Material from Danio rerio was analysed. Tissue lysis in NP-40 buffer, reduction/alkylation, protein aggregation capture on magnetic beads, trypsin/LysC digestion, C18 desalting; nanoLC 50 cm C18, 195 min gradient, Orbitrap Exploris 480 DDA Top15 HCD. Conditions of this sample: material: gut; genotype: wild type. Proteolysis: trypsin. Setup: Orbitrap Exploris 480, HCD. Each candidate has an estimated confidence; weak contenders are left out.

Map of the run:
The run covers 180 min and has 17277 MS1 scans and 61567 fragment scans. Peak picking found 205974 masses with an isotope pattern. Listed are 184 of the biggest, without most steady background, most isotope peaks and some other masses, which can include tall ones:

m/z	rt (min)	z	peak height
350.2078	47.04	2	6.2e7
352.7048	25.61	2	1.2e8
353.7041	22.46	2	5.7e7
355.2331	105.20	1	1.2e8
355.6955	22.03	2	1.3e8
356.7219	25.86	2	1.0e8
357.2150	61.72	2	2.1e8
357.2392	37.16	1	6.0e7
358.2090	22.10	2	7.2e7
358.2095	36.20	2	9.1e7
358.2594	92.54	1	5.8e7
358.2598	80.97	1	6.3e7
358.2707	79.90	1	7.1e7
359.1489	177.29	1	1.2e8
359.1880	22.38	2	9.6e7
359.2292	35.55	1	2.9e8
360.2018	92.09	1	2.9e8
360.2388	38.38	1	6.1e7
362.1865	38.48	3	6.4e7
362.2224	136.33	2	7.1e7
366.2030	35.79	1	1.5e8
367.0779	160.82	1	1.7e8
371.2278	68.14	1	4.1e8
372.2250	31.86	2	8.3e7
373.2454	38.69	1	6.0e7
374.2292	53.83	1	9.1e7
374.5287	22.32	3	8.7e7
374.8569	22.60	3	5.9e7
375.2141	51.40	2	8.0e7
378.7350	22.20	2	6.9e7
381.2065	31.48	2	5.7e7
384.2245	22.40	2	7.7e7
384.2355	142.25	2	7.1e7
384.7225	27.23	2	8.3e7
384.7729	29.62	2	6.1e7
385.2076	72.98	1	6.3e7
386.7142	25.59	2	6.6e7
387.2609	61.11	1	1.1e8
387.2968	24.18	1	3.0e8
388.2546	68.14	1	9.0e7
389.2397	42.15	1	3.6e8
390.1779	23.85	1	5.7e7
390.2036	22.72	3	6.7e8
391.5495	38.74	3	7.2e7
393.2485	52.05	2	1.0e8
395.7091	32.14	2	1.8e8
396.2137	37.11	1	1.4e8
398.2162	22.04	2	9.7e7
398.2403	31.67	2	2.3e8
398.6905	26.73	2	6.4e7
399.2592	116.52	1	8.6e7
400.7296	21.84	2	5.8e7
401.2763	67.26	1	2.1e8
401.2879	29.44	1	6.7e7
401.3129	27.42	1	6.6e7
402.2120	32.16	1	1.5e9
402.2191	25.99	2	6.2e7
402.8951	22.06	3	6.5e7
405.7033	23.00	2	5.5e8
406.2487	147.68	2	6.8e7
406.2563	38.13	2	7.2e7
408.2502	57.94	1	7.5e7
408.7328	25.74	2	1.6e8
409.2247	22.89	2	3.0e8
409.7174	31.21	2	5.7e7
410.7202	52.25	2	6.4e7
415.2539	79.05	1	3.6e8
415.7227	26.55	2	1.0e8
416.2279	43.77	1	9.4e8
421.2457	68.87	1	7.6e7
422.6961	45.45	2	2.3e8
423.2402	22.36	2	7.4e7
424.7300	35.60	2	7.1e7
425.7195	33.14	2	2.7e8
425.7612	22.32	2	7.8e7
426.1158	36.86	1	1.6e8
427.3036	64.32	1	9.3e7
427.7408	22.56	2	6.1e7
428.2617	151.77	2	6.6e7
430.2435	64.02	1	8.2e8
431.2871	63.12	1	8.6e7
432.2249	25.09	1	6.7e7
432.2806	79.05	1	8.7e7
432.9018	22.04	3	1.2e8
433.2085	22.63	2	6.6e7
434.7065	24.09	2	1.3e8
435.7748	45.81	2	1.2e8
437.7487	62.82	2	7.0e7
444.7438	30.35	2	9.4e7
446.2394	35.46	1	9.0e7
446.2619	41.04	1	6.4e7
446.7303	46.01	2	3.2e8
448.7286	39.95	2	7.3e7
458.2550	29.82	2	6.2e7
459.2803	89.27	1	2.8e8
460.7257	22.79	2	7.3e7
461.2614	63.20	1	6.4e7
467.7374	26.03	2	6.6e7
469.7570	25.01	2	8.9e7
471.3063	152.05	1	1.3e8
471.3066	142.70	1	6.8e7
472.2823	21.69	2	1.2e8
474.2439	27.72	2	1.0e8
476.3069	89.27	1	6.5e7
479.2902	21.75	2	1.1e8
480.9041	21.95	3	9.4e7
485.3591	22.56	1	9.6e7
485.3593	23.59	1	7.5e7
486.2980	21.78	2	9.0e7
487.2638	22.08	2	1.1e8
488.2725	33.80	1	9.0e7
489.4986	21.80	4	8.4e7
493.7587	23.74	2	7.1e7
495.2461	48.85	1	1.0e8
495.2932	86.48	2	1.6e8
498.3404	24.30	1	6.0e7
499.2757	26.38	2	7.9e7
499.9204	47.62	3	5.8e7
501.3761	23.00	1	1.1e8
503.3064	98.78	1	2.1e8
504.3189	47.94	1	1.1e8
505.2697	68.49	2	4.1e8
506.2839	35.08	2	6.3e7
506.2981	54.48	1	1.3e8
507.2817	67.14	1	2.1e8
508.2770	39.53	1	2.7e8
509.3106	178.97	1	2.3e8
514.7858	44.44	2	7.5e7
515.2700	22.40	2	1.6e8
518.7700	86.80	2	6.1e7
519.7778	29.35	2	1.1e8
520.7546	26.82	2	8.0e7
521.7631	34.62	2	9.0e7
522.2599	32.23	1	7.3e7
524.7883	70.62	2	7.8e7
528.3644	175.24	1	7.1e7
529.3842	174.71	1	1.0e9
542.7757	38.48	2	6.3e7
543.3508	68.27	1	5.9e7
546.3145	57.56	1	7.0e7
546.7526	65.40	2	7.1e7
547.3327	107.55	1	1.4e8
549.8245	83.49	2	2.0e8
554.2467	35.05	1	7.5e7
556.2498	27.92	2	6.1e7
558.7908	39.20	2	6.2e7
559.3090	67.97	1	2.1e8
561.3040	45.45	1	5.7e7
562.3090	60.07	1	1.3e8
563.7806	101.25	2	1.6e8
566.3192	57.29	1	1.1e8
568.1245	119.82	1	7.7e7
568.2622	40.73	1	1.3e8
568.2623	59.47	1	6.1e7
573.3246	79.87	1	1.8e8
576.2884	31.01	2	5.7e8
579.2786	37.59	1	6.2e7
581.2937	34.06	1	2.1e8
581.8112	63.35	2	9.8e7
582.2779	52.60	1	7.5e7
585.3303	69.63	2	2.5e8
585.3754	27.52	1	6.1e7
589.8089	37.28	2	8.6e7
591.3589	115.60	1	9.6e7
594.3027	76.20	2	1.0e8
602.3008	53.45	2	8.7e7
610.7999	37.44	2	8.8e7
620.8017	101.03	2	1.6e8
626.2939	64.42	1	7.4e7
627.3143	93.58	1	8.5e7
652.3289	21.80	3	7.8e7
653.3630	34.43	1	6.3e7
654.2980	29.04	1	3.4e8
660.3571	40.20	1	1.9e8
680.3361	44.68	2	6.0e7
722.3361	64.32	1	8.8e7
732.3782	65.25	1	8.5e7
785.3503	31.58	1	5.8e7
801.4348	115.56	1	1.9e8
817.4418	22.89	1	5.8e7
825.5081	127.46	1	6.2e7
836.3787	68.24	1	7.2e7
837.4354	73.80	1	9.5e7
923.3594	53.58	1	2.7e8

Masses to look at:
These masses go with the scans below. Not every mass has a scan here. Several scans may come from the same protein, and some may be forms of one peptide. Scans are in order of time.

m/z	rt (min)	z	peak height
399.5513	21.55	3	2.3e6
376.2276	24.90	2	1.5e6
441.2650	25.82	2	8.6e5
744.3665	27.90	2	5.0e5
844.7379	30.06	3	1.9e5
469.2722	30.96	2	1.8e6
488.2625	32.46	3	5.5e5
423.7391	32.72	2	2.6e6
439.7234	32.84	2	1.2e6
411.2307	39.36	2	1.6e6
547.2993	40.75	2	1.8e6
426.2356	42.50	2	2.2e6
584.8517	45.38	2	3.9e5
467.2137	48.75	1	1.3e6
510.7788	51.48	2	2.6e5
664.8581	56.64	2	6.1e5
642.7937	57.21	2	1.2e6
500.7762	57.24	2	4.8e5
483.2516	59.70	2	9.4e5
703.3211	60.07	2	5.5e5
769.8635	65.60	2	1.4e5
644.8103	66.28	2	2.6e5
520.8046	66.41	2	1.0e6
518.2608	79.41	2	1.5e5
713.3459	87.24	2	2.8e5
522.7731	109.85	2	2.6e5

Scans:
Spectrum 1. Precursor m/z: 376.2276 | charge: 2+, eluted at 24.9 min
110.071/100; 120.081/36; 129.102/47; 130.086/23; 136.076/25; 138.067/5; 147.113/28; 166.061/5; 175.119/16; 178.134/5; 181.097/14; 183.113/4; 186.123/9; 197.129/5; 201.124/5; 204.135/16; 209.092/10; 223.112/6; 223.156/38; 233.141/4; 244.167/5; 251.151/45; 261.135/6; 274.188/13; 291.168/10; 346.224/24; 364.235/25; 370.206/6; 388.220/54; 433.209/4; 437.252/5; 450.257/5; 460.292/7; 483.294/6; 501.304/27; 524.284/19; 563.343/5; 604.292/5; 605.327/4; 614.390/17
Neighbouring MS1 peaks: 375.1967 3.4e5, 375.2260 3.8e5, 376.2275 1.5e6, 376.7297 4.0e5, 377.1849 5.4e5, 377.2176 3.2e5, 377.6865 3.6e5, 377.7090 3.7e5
Identified fragments:
y1 +K 147.113
y2 +P 244.167
y5 +TGV 501.304
y6 +L 614.390
b2 +HL 251.151
y1-H2O 129.102
y1-NH3 130.086
y5-H2O 483.294
b2-H2O 233.141
a2 223.156
internal VP 197.129
immonium H 110.071
Best match: HLTGVPK, strong, 95%
From: Glucuronokinase with putative uridyl pyrophosphorylase (gkup, F6NZ60)

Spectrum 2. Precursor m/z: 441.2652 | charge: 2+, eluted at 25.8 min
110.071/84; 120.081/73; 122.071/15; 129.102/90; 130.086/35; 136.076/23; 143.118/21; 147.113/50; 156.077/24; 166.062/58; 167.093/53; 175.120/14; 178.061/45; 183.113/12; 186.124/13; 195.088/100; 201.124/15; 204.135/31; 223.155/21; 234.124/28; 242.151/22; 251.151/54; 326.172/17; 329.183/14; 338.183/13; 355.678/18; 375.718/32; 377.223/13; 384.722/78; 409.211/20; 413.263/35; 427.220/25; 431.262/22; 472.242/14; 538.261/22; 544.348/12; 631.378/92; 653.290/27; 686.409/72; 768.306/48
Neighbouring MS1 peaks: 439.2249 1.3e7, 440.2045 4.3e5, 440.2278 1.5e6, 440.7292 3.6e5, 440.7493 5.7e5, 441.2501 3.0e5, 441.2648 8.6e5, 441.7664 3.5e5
Identified fragments:
y1 +K 147.113
y2 +G 204.135
y5 +AGV 431.262
y6 +I 544.348
y7 +S 631.378
y8(2+) +H 384.722
b2 +IH 251.151
b3 +S 338.183
y1-H2O 129.102
y1-NH3 130.086
y2-H2O 186.124
y8-H2O(2+) 375.718
a2 223.155
internal IAG 242.151
internal SIAG 329.183
immonium H 110.071
Best match: IHSIAGVGK, very strong, 99%
From: Transmembrane phosphatase with tensin homology (tpte, F1QG29)

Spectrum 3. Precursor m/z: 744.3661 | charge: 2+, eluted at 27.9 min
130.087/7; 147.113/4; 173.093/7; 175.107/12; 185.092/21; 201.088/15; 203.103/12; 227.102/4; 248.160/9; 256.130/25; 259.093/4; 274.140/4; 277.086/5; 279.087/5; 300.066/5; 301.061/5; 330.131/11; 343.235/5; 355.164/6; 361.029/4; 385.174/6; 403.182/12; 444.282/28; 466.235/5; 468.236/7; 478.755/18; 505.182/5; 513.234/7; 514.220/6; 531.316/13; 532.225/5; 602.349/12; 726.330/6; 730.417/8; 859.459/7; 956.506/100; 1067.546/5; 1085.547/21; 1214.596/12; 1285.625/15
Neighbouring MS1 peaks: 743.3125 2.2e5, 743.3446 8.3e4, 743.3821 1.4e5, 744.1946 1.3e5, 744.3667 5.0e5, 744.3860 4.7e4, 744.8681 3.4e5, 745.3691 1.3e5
Identified fragments:
y1 +K 147.113
y2 +T 248.160
y4 +PV 444.282
y5 +S 531.316
y6 +A 602.349
y7 +Q 730.417
y8 +E 859.459
y9 +P 956.506
y9(2+) 478.755
y10 +E 1085.547
y11 +E 1214.596
y12 +A 1285.625
b2 +TT 203.103
b3 +A 274.140
b4 +E 403.182
b5 +E 532.225
y1-NH3 130.087
y10-H2O 1067.546
b2-H2O 185.092
b3-H2O 256.130
b4-H2O 385.174
b5-H2O 514.220
a2 175.107
internal TA 173.093
internal AE 201.088
internal EP 227.102
internal EE 259.093
internal AEE 330.131
internal PEQ 355.164
internal PEQAS 513.234
Best match: TTAEEPEQASPVTK, very strong, 99%
From: Band 4.1-like protein 3b (epb41l3b, Q6NSM6)

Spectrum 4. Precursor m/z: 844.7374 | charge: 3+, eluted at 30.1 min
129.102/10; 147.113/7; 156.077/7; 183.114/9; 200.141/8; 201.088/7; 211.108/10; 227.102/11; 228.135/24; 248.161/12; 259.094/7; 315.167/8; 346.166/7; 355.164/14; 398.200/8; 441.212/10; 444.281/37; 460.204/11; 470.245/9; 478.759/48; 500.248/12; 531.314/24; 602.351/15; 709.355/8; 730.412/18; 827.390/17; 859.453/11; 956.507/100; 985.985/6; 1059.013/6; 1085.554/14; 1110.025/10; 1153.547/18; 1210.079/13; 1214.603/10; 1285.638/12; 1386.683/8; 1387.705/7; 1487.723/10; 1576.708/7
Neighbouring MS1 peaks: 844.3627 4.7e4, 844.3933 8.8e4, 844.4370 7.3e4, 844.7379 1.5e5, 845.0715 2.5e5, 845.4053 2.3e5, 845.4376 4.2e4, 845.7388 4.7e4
Against scan 3, this peptide measures about 1044.47 Da heavier. Recurring here: scan 3's y6, y7, y8, y9, y9(2+), y10, y11 and y12. Moved by the same mass: that scan's b5 to 1576.708 (b14 here).
Identified fragments:
y1 +K 147.113
y2 +T 248.161
y4 +PV 444.281
y5 +S 531.314
y6 +A 602.351
y7 +Q 730.412
y8 +E 859.453
y9 +P 956.507
y9(2+) 478.759
y10 +E 1085.554
y11 +E 1214.603
y12 +A 1285.638
y13 +T 1386.683
y14 +T 1487.723
y19(2+) 1059.013
y22(2+) +NST 1210.079
b2 +IN 228.135
b3 +S 315.167
b14 1576.708
y1-H2O 129.102
y9-NH3(2+) 470.245
b2-NH3 211.108
b4-H2O 398.200
a2 200.141
internal AE 201.088
internal EP 227.102
internal EE 259.094
internal PEQ 355.164
Best match: INSTEEENKTTAEEPEQASPVTK, very strong, 99%
From: Band 4.1-like protein 3b (epb41l3b, Q6NSM6)

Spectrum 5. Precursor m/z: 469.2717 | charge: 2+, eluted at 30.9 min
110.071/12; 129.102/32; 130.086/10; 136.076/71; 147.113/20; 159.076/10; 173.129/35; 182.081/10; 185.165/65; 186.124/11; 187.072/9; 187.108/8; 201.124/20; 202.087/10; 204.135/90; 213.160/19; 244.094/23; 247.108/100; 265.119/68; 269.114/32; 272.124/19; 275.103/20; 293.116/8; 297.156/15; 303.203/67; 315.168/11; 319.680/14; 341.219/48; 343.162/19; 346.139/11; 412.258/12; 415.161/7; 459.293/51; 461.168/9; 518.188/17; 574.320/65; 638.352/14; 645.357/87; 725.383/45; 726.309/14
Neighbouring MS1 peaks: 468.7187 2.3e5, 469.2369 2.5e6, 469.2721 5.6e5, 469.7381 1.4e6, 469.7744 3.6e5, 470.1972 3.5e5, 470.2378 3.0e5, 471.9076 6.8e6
Identified fragments:
y1 +K 147.113
y3 +PP 341.219
y4 +A 412.258
y6 +PE 638.352
y6(2+) 319.680
y7 +S 725.383
b2 +LV 213.160
y1-H2O 129.102
y1-NH3 130.086
a2 185.165
Best match: LVSPEAPPK, very strong, 99%
From: Band 4.1-like protein 3b (epb41l3b, Q6NSM6)

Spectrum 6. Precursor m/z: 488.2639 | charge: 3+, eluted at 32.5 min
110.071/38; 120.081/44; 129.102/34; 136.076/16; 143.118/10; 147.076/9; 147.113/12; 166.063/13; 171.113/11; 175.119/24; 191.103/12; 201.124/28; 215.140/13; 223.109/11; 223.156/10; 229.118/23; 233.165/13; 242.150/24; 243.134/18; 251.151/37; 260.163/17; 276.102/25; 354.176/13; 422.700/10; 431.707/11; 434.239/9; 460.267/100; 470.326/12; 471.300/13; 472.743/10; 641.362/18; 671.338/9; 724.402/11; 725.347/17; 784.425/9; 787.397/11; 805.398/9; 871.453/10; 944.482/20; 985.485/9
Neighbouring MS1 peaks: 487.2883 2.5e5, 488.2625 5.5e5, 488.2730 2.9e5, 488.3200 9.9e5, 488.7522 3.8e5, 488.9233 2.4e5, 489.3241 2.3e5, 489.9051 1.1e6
Identified fragments:
y1 +R 175.119
y4 +TAS 434.239
y9 944.482
y9(2+) 472.743
a2 233.165
immonium F 120.081
Best match: FLEKPQEGVTASR picked at isotope +1, weak, 45%; or anything else, weak, 55%
From: Glucuronokinase with putative uridyl pyrophosphorylase (gkup, F6NZ60), if the peptide is right

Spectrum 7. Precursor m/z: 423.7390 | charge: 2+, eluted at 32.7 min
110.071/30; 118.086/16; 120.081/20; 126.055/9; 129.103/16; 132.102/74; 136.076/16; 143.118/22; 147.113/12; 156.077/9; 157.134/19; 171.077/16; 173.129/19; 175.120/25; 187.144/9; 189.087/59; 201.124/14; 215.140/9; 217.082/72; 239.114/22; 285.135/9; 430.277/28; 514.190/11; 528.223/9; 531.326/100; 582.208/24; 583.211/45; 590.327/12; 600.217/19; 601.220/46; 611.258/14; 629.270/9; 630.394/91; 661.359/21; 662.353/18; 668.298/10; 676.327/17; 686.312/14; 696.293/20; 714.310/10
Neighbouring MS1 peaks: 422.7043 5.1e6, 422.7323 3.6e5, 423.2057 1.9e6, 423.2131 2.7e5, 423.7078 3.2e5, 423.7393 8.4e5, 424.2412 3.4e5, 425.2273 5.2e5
Identified fragments: none
Best match: unassigned

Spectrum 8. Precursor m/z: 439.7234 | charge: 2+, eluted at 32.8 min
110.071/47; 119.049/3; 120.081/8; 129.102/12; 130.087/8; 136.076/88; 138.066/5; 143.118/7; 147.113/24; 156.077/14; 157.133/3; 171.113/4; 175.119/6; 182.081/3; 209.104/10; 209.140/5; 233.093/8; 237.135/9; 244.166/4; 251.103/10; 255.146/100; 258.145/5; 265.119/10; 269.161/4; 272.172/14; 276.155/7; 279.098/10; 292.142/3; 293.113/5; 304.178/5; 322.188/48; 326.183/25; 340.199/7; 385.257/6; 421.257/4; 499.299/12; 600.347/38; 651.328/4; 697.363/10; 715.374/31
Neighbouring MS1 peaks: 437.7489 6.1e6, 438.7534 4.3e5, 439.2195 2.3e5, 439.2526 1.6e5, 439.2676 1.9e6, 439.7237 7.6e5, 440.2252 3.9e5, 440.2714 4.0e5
Identified fragments:
y1 +R 175.119
y2 +P 272.172
y3 +I 385.257
y4 +N 499.299
y5 +T 600.347
y6 +D 715.374
b2 +YD 279.098
y2-NH3 255.146
y6-H2O 697.363
a2 251.103
immonium Y 136.076
Best match: YDTNIPR, very strong, 99%
From: Glucuronokinase with putative uridyl pyrophosphorylase (gkup, F6NZ60)

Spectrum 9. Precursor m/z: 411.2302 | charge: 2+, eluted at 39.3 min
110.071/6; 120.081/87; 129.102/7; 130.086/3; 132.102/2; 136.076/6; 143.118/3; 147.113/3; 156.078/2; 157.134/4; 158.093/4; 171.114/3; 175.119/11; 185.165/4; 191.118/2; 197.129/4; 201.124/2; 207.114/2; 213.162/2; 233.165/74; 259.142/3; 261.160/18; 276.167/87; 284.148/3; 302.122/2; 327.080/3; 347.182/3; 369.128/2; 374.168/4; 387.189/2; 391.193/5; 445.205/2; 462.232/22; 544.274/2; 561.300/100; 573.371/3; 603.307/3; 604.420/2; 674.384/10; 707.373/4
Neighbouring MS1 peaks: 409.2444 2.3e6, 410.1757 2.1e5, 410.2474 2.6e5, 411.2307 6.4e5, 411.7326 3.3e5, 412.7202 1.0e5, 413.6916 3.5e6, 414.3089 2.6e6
Identified fragments:
y1 +R 175.119
y2 +T 276.167
y3 +D 391.193
y4 +A 462.232
y5 +V 561.300
y6 +I 674.384
b2 +FI 261.160
y1-NH3 158.093
y2-NH3 259.142
y3-NH3 374.168
y4-NH3 445.205
y5-NH3 544.274
a2 233.165
internal VA-CO 143.118
internal VA 171.114
internal IV-CO 185.165
internal IV 213.162
internal VADT 387.189
immonium F 120.081
Best match: FIVADTR, very strong, 99%
From: Ubiquitin-like modifier-activating enzyme 1 (uba7, A0ACD6B740)

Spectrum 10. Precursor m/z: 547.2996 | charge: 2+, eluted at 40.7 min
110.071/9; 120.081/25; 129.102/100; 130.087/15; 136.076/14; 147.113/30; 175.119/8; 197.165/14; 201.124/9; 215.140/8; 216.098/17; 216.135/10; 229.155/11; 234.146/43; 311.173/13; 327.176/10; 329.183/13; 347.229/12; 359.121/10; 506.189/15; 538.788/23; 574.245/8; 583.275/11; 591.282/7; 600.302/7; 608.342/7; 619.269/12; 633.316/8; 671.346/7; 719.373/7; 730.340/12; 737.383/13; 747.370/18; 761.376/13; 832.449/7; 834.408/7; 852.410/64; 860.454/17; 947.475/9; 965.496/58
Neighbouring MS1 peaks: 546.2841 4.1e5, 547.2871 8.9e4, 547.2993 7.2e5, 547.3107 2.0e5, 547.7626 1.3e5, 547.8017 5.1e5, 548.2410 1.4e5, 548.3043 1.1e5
Identified fragments:
y1 +K 147.113
y2 +S 234.146
y3 +L 347.229
y5 +NF 608.342
y6 +E 737.383
y7 +D 852.410
y8 +L 965.496
b5 600.302
b6 +F 747.370
b7 +L 860.454
y1-H2O 129.102
y1-NH3 130.087
y2-H2O 216.135
y6-H2O 719.373
y7-H2O 834.408
b5-NH3 583.275
b6-NH3 730.340
precursor-NH3(2+) 538.788
internal LS 201.124
internal DEN 359.121
internal DENF 506.189
immonium F 120.081
Best match: KLDENFLSK, very strong, 99%
From: Ubiquitin-like modifier-activating enzyme 1 (uba7, A0ACD6B740)

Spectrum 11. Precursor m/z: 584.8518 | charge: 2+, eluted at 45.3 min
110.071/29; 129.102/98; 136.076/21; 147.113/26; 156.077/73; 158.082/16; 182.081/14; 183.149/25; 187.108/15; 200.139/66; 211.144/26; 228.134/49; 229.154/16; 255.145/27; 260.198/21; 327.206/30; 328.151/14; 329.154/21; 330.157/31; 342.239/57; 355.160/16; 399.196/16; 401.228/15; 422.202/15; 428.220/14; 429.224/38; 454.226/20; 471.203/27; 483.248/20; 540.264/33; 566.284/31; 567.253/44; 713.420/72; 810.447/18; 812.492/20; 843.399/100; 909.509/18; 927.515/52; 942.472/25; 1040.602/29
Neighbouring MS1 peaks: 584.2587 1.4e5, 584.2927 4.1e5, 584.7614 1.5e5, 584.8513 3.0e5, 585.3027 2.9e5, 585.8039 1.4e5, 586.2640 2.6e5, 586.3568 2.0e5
Identified fragments:
y1 +K 147.113
y2 +I 260.198
y6 713.420
y7 +V 812.492
y8 +D 927.515
y9 +L 1040.602
b7 810.447
b8 +V 909.509
y1-H2O 129.102
y3-NH3 342.239
internal PEQ 355.160
Best match: KLDVPEQVIK, very strong, 99%
From: Coronin (coro2aa, F1QR96)

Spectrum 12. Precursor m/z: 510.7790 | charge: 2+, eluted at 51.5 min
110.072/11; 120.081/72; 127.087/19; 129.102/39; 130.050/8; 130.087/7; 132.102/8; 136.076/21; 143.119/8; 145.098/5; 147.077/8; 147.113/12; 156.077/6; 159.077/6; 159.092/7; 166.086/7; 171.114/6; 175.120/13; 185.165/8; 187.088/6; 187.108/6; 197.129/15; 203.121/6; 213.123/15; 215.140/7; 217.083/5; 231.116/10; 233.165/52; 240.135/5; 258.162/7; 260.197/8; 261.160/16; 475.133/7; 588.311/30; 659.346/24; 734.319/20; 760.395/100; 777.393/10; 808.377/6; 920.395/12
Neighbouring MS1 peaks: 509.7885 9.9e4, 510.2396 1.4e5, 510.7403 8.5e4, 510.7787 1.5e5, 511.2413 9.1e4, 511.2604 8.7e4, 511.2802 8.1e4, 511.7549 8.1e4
Identified fragments:
y1 +R 175.120
y5 588.311
y6 +A 659.346
y7 +T 760.395
b2 +FI 261.160
a2 233.165
internal GL-CO 143.119
internal GL 171.114
internal IT-H2O 197.129
internal IT 215.140
immonium F 120.081
Best match: FITAGLQDR, very strong, 98%
From: Glucuronokinase with putative uridyl pyrophosphorylase (gkup, F6NZ60)

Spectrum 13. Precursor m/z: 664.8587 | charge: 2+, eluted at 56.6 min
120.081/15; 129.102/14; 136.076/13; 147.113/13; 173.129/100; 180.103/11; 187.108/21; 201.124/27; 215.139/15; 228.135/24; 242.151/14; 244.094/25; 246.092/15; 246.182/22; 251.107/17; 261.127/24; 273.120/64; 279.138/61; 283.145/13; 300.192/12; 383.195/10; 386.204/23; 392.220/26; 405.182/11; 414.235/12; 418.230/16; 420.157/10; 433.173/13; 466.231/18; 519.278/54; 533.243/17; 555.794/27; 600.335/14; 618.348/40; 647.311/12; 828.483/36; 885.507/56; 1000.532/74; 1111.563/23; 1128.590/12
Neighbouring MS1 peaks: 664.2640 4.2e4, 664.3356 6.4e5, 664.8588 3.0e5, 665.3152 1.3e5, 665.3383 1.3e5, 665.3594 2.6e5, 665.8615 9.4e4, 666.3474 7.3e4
Identified fragments:
y1 +K 147.113
y2 +V 246.182
y4 +GD 418.230
y5 +T 519.278
y6 +V 618.348
y8 +PI 828.483
y9 +G 885.507
y10 +D 1000.532
y11 +Q 1128.590
b2 +SL 201.124
y1-H2O 129.102
y6-H2O 600.335
y11-NH3 1111.563
y11-H2O(2+) 555.794
a2 173.129
internal LQ 242.151
internal QD 244.094
internal DGPI 383.195
Best match: SLQDGPIVTGDVK, very strong, 99%
From: Transmembrane phosphatase with tensin homology (tpte, F1QG29)

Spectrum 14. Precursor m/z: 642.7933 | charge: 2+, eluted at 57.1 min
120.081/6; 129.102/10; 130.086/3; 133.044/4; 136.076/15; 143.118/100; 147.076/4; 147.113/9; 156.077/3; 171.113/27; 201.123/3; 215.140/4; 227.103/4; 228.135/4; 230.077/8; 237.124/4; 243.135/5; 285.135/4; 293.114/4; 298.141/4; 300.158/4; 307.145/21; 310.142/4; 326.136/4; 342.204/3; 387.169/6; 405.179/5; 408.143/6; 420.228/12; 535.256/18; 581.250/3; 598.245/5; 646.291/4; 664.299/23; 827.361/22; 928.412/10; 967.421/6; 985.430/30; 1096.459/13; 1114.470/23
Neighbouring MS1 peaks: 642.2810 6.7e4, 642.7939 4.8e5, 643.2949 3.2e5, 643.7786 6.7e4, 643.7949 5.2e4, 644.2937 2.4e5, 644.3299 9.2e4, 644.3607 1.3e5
Identified fragments:
y1 +K 147.113
y2 +C[+57.0215] 307.145
y3 +L 420.228
y4 +D 535.256
y5 +E 664.299
y6 +Y 827.361
y7 +T 928.412
y8 +G 985.430
y9 +E 1114.470
b2 +GI 171.113
b3 +E 300.158
y1-H2O 129.102
y1-NH3 130.086
y5-H2O 646.291
y6-H2O(2+) 405.179
y8-H2O 967.421
y9-H2O 1096.459
a2 143.118
internal IE-CO 215.140
internal IE 243.135
internal YE 293.114
internal YED 408.143
immonium C(cam) 133.044
immonium Y 136.076
Best match: GIEGTYEDLC[+57.0215]K, very strong, 99%
From: Long-chain-fatty-acid--CoA ligase 1b isoform X1 (acsl1b, A0AC58H651)

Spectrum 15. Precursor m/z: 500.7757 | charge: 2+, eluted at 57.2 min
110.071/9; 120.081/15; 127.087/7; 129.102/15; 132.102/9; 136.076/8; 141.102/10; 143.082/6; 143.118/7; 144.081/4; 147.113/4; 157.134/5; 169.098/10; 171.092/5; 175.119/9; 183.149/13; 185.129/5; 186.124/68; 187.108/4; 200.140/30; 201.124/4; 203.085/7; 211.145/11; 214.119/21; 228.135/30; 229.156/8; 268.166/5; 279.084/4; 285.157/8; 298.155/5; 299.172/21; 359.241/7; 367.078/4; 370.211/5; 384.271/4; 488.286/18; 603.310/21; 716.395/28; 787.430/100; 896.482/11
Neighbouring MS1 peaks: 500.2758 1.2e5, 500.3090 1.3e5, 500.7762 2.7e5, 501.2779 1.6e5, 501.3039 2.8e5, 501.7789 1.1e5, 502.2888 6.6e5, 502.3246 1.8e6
Identified fragments:
y1 +R 175.119
y3 +AL 359.241
y4 +E 488.286
y5 +D 603.310
y6 +L 716.395
y7 +A 787.430
b2 +NV 214.119
b3 +A 285.157
a2 186.124
internal AL-CO 157.134
internal AL 185.129
Best match: NVALDEALR, very strong, 99%
From: Ubiquitin-like modifier-activating enzyme 1 (uba7, A0ACD6B740)

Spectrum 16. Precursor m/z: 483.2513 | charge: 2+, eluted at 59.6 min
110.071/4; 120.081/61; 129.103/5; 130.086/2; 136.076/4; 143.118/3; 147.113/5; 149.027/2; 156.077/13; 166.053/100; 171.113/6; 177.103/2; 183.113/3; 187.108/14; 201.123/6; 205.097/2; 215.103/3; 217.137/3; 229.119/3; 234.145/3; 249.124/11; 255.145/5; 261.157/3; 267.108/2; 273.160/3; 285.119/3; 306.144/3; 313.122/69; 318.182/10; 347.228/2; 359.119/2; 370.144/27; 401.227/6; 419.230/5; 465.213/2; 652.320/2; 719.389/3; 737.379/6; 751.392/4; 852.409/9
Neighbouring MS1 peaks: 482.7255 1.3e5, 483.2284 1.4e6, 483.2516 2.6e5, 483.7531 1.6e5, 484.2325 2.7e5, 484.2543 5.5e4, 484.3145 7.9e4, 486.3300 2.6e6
Against scan 10, this peptide measures about 128.10 Da lighter. The peaks in common include scan 10's y1, y2, y3, y6 and y7.
Identified fragments:
y1 +K 147.113
y2 +S 234.145
y3 +L 347.228
y6 +ENF 737.379
y7 +D 852.409
b2 +LD 229.119
y1-H2O 129.103
y1-NH3 130.086
a2 201.123
internal DEN 359.119
immonium F 120.081
Best match: LDENFLSK, strong, 85%; or anything else, very weak, 15%
From: Ubiquitin-like modifier-activating enzyme 1 (uba7, A0ACD6B740)

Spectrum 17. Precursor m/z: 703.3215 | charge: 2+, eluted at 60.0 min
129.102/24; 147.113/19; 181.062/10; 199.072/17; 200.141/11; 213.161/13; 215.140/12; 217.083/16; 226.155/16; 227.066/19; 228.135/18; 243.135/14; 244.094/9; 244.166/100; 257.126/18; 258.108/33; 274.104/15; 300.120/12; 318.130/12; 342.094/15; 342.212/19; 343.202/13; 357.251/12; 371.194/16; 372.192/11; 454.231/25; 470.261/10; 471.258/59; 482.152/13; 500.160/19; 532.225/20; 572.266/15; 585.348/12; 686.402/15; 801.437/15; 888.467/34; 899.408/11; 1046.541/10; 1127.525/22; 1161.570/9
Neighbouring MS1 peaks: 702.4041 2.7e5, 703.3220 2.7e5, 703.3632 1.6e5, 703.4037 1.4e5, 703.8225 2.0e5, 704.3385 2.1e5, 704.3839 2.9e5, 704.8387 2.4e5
Identified fragments:
y1 +K 147.113
y2 +P 244.166
y3 +I 357.251
y6 +TID 686.402
y7 +D 801.437
y8 +S 888.467
y10 +GT 1046.541
y11 +D 1161.570
y1-H2O 129.102
y2-H2O 226.155
b2-H2O 227.066
b3-H2O 342.094
b5-H2O 500.160
a2 217.083
internal DGT 274.104
Best match: EDDGTSDTIDIPK, very strong, 99%
From: Catenin delta-1 isoform X1 (ctnnd1, A0A8M9Q686)

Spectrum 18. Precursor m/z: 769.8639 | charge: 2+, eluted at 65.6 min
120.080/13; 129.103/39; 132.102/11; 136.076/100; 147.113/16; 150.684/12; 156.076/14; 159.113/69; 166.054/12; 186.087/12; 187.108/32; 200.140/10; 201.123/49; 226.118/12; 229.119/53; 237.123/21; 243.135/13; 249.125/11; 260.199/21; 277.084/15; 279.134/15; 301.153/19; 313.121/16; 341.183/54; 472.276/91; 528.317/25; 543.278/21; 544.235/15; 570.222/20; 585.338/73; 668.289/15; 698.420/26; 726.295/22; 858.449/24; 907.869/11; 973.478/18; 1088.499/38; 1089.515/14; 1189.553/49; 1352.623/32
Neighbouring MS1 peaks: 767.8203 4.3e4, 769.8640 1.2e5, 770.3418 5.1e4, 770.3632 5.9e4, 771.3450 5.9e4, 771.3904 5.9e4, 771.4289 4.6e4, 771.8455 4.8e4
Identified fragments:
y1 +K 147.113
y2 +L 260.199
y5 +PGN 528.317
y6 +G 585.338
y7 +L 698.420
y8 +C[+57.0215] 858.449
y9 +D 973.478
y10 +D 1088.499
y11 +T 1189.553
y12 +Y 1352.623
b2 +SV 187.108
y1-H2O 129.103
a2 159.113
immonium Y 136.076
Best match: SVYTDDC[+57.0215]LGPGNLK, very strong, 99%
From: Glucuronokinase with putative uridyl pyrophosphorylase (gkup, F6NZ60)

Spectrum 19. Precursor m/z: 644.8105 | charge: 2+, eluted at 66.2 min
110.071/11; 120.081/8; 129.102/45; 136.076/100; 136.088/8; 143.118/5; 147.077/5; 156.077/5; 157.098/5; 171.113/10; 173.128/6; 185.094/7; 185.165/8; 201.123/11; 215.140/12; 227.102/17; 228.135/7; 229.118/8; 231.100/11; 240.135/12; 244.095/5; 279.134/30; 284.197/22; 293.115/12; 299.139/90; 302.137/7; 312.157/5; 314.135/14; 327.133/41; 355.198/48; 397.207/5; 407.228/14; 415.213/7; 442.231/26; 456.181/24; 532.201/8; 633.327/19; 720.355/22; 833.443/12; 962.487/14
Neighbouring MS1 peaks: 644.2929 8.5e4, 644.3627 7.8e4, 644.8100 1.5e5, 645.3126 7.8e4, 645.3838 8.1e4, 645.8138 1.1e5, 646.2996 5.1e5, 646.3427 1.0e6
Identified fragments:
y2 +PY 279.134
y3 +K 407.228
y5 +PE 633.327
y6 +S 720.355
y7 +I 833.443
y8 +E 962.487
b2 +YY 327.133
b3 +E 456.181
a2 299.139
internal SP-CO 157.098
internal IS-CO 173.128
internal SP 185.094
internal IS 201.123
internal PE 227.102
internal YE 293.115
internal SPE 314.135
internal PEK 355.198
internal SPEK 442.231
immonium Y 136.076
Best match: YYEISPEKPY, very strong, 99%
From: Coronin (coro2aa, F1QR96)

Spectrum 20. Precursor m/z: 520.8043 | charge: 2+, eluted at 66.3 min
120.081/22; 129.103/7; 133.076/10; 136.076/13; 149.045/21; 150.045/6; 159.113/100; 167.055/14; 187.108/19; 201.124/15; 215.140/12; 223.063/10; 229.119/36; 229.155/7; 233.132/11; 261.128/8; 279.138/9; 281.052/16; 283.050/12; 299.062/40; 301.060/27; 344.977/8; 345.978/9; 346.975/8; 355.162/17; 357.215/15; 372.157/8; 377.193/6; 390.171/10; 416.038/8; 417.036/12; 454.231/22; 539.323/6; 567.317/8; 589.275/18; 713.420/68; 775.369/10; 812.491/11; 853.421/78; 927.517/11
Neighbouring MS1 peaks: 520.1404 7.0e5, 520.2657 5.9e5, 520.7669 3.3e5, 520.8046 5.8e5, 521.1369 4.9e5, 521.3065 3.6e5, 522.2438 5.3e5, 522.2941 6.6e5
Compared with scan 11, the neutral mass is about 128.10 Da lighter. Shared peaks include that scan's y6, y7 and y8.
Identified fragments:
y6 713.420
y6(2+) 357.215
y7 +V 812.491
y8 +D 927.517
b2 +LD 229.119
y1-H2O 129.103
a2 201.124
internal PEQ 355.162
internal VPEQ 454.231
internal PEQVI 567.317
Best match: LDVPEQVIK, strong, 90%
From: Coronin (coro2aa, F1QR96)

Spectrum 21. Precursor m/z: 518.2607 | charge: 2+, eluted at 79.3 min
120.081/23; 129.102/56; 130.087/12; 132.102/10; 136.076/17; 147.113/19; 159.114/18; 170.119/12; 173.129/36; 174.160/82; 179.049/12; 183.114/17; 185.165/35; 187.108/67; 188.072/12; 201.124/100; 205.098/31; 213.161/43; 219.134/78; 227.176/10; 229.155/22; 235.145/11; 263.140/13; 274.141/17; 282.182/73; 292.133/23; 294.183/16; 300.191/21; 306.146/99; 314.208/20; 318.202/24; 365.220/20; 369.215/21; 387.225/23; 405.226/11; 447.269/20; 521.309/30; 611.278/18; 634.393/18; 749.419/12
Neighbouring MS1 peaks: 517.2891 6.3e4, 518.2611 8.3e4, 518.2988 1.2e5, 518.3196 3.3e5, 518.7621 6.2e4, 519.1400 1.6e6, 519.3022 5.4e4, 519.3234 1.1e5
Identified fragments:
y1 +K 147.113
y2 +F 294.183
y3 +A 365.220
y5 +GV 521.309
y6 +L 634.393
y7 +D 749.419
y1-H2O 129.102
y1-NH3 130.087
immonium F 120.081
Best match: N[+0.9840]GNDLGVAFK, moderate, 80%; or NGN[+0.9840]DLGVAFK, very weak, 10%
Too few site-determining ions to place the modification firmly.
From: Heterogeneous nuclear ribonucleoprotein U (hnrnpub, Q5RHQ7)

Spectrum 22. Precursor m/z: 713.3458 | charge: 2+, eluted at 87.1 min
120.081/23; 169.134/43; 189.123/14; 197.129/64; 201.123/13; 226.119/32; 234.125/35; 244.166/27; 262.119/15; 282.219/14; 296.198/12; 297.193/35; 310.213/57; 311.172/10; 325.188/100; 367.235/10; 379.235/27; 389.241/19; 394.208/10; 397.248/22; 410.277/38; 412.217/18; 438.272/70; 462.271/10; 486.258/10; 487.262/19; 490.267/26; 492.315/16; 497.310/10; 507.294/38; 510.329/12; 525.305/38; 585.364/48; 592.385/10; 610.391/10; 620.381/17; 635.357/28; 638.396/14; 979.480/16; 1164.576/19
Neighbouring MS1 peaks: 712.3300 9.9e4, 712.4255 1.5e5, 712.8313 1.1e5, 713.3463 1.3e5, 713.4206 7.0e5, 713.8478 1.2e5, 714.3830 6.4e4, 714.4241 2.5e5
Identified fragments:
y2 +PK 244.166
y5 +PFF 635.357
y8 +NET 979.480
y10 +GQ 1164.576
b2 +NF 262.119
a2 234.125
immonium F 120.081
Best match: NFGQNETPFFPK, weak, 60%; or anything else, weak, 40%
From: Heterogeneous nuclear ribonucleoprotein U (hnrnpub, Q5RHQ7), if the peptide is right

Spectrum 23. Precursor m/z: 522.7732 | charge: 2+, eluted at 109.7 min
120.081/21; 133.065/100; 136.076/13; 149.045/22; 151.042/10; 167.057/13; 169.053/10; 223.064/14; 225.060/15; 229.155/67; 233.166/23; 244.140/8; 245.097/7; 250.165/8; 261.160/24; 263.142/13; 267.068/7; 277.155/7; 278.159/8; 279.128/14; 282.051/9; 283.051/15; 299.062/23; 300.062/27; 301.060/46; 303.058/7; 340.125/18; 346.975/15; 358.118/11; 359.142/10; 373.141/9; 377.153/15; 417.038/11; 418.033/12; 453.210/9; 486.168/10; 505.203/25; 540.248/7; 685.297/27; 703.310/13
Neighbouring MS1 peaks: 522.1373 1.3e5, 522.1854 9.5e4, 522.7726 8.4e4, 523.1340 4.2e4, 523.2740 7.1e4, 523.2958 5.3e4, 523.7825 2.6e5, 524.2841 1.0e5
Identified fragments:
y2 +PL 229.155
b3 +DSH 340.125
b4 +I 453.210
b5 +S 540.248
b6 +Y 703.310
b6-H2O 685.297
immonium Y 136.076
Best match: DSHISYLPL, very strong, 99%
From: Long-chain-fatty-acid--CoA ligase 1b isoform X1 (acsl1b, A0AC58H651)

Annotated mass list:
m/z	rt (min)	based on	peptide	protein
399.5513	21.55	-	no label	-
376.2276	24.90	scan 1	HLTGVPK	gkup
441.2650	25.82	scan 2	IHSIAGVGK	tpte
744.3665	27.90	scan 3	TTAEEPEQASPVTK	epb41l3b
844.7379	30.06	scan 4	INSTEEENKTTAEEPEQASPVTK	epb41l3b
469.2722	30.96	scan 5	LVSPEAPPK	epb41l3b
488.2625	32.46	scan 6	FLEKPQEGVTASR picked at isotope +1 (only a guess)	gkup, if the peptide is right
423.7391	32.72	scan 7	no label	-
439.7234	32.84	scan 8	YDTNIPR	gkup
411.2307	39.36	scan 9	FIVADTR	uba7
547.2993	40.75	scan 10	KLDENFLSK	uba7
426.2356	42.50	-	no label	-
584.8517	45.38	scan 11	KLDVPEQVIK	coro2aa
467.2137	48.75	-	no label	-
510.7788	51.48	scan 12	FITAGLQDR	gkup
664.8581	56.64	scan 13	SLQDGPIVTGDVK	tpte
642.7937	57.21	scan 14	GIEGTYEDLC[+57.0215]K	acsl1b
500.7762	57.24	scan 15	NVALDEALR	uba7
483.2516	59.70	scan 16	LDENFLSK	uba7
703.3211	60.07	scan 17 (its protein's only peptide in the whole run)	EDDGTSDTIDIPK	ctnnd1 (rests on one peptide)
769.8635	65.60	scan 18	SVYTDDC[+57.0215]LGPGNLK	gkup
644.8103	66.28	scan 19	YYEISPEKPY	coro2aa
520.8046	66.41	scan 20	LDVPEQVIK	coro2aa
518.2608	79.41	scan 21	N[+0.9840]GNDLGVAFK (site uncertain)	hnrnpub
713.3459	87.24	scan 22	NFGQNETPFFPK (uncertain)	hnrnpub, if the peptide is right
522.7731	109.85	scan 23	DSHISYLPL	acsl1b

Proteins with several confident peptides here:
- Scans 1, 8, 12 and 18: 4 peptides of Glucuronokinase with putative uridyl pyrophosphorylase (gkup, F6NZ60). These scans cover residues 28-34, 381-387, 434-442 and 547-560 of its 619 residues. Scan 6 may belong here too.
- Scans 2 and 13: 2 peptides of Transmembrane phosphatase with tensin homology (tpte, F1QG29). These scans cover residues 385-393 and 435-447 of its 511 residues.
- Scans 3, 4 and 5: 3 peptides of Band 4.1-like protein 3b (epb41l3b, Q6NSM6). These scans cover residues 359-367 and 453-475 of its 838 residues.
- Scans 9, 10, 15 and 16: 4 peptides of Ubiquitin-like modifier-activating enzyme 1 (uba7, A0ACD6B740). These scans cover residues 106-114, 142-148 and 263-271 of its 1016 residues.
- Scans 11, 19 and 20: 3 peptides of Coronin (coro2aa, F1QR96). These scans cover residues 166-175 and 302-311 of its 533 residues.
- Scans 14 and 23: 2 peptides of Long-chain-fatty-acid--CoA ligase 1b isoform X1 (acsl1b, A0AC58H651). These scans cover residues 313-321 and 615-625 of its 697 residues.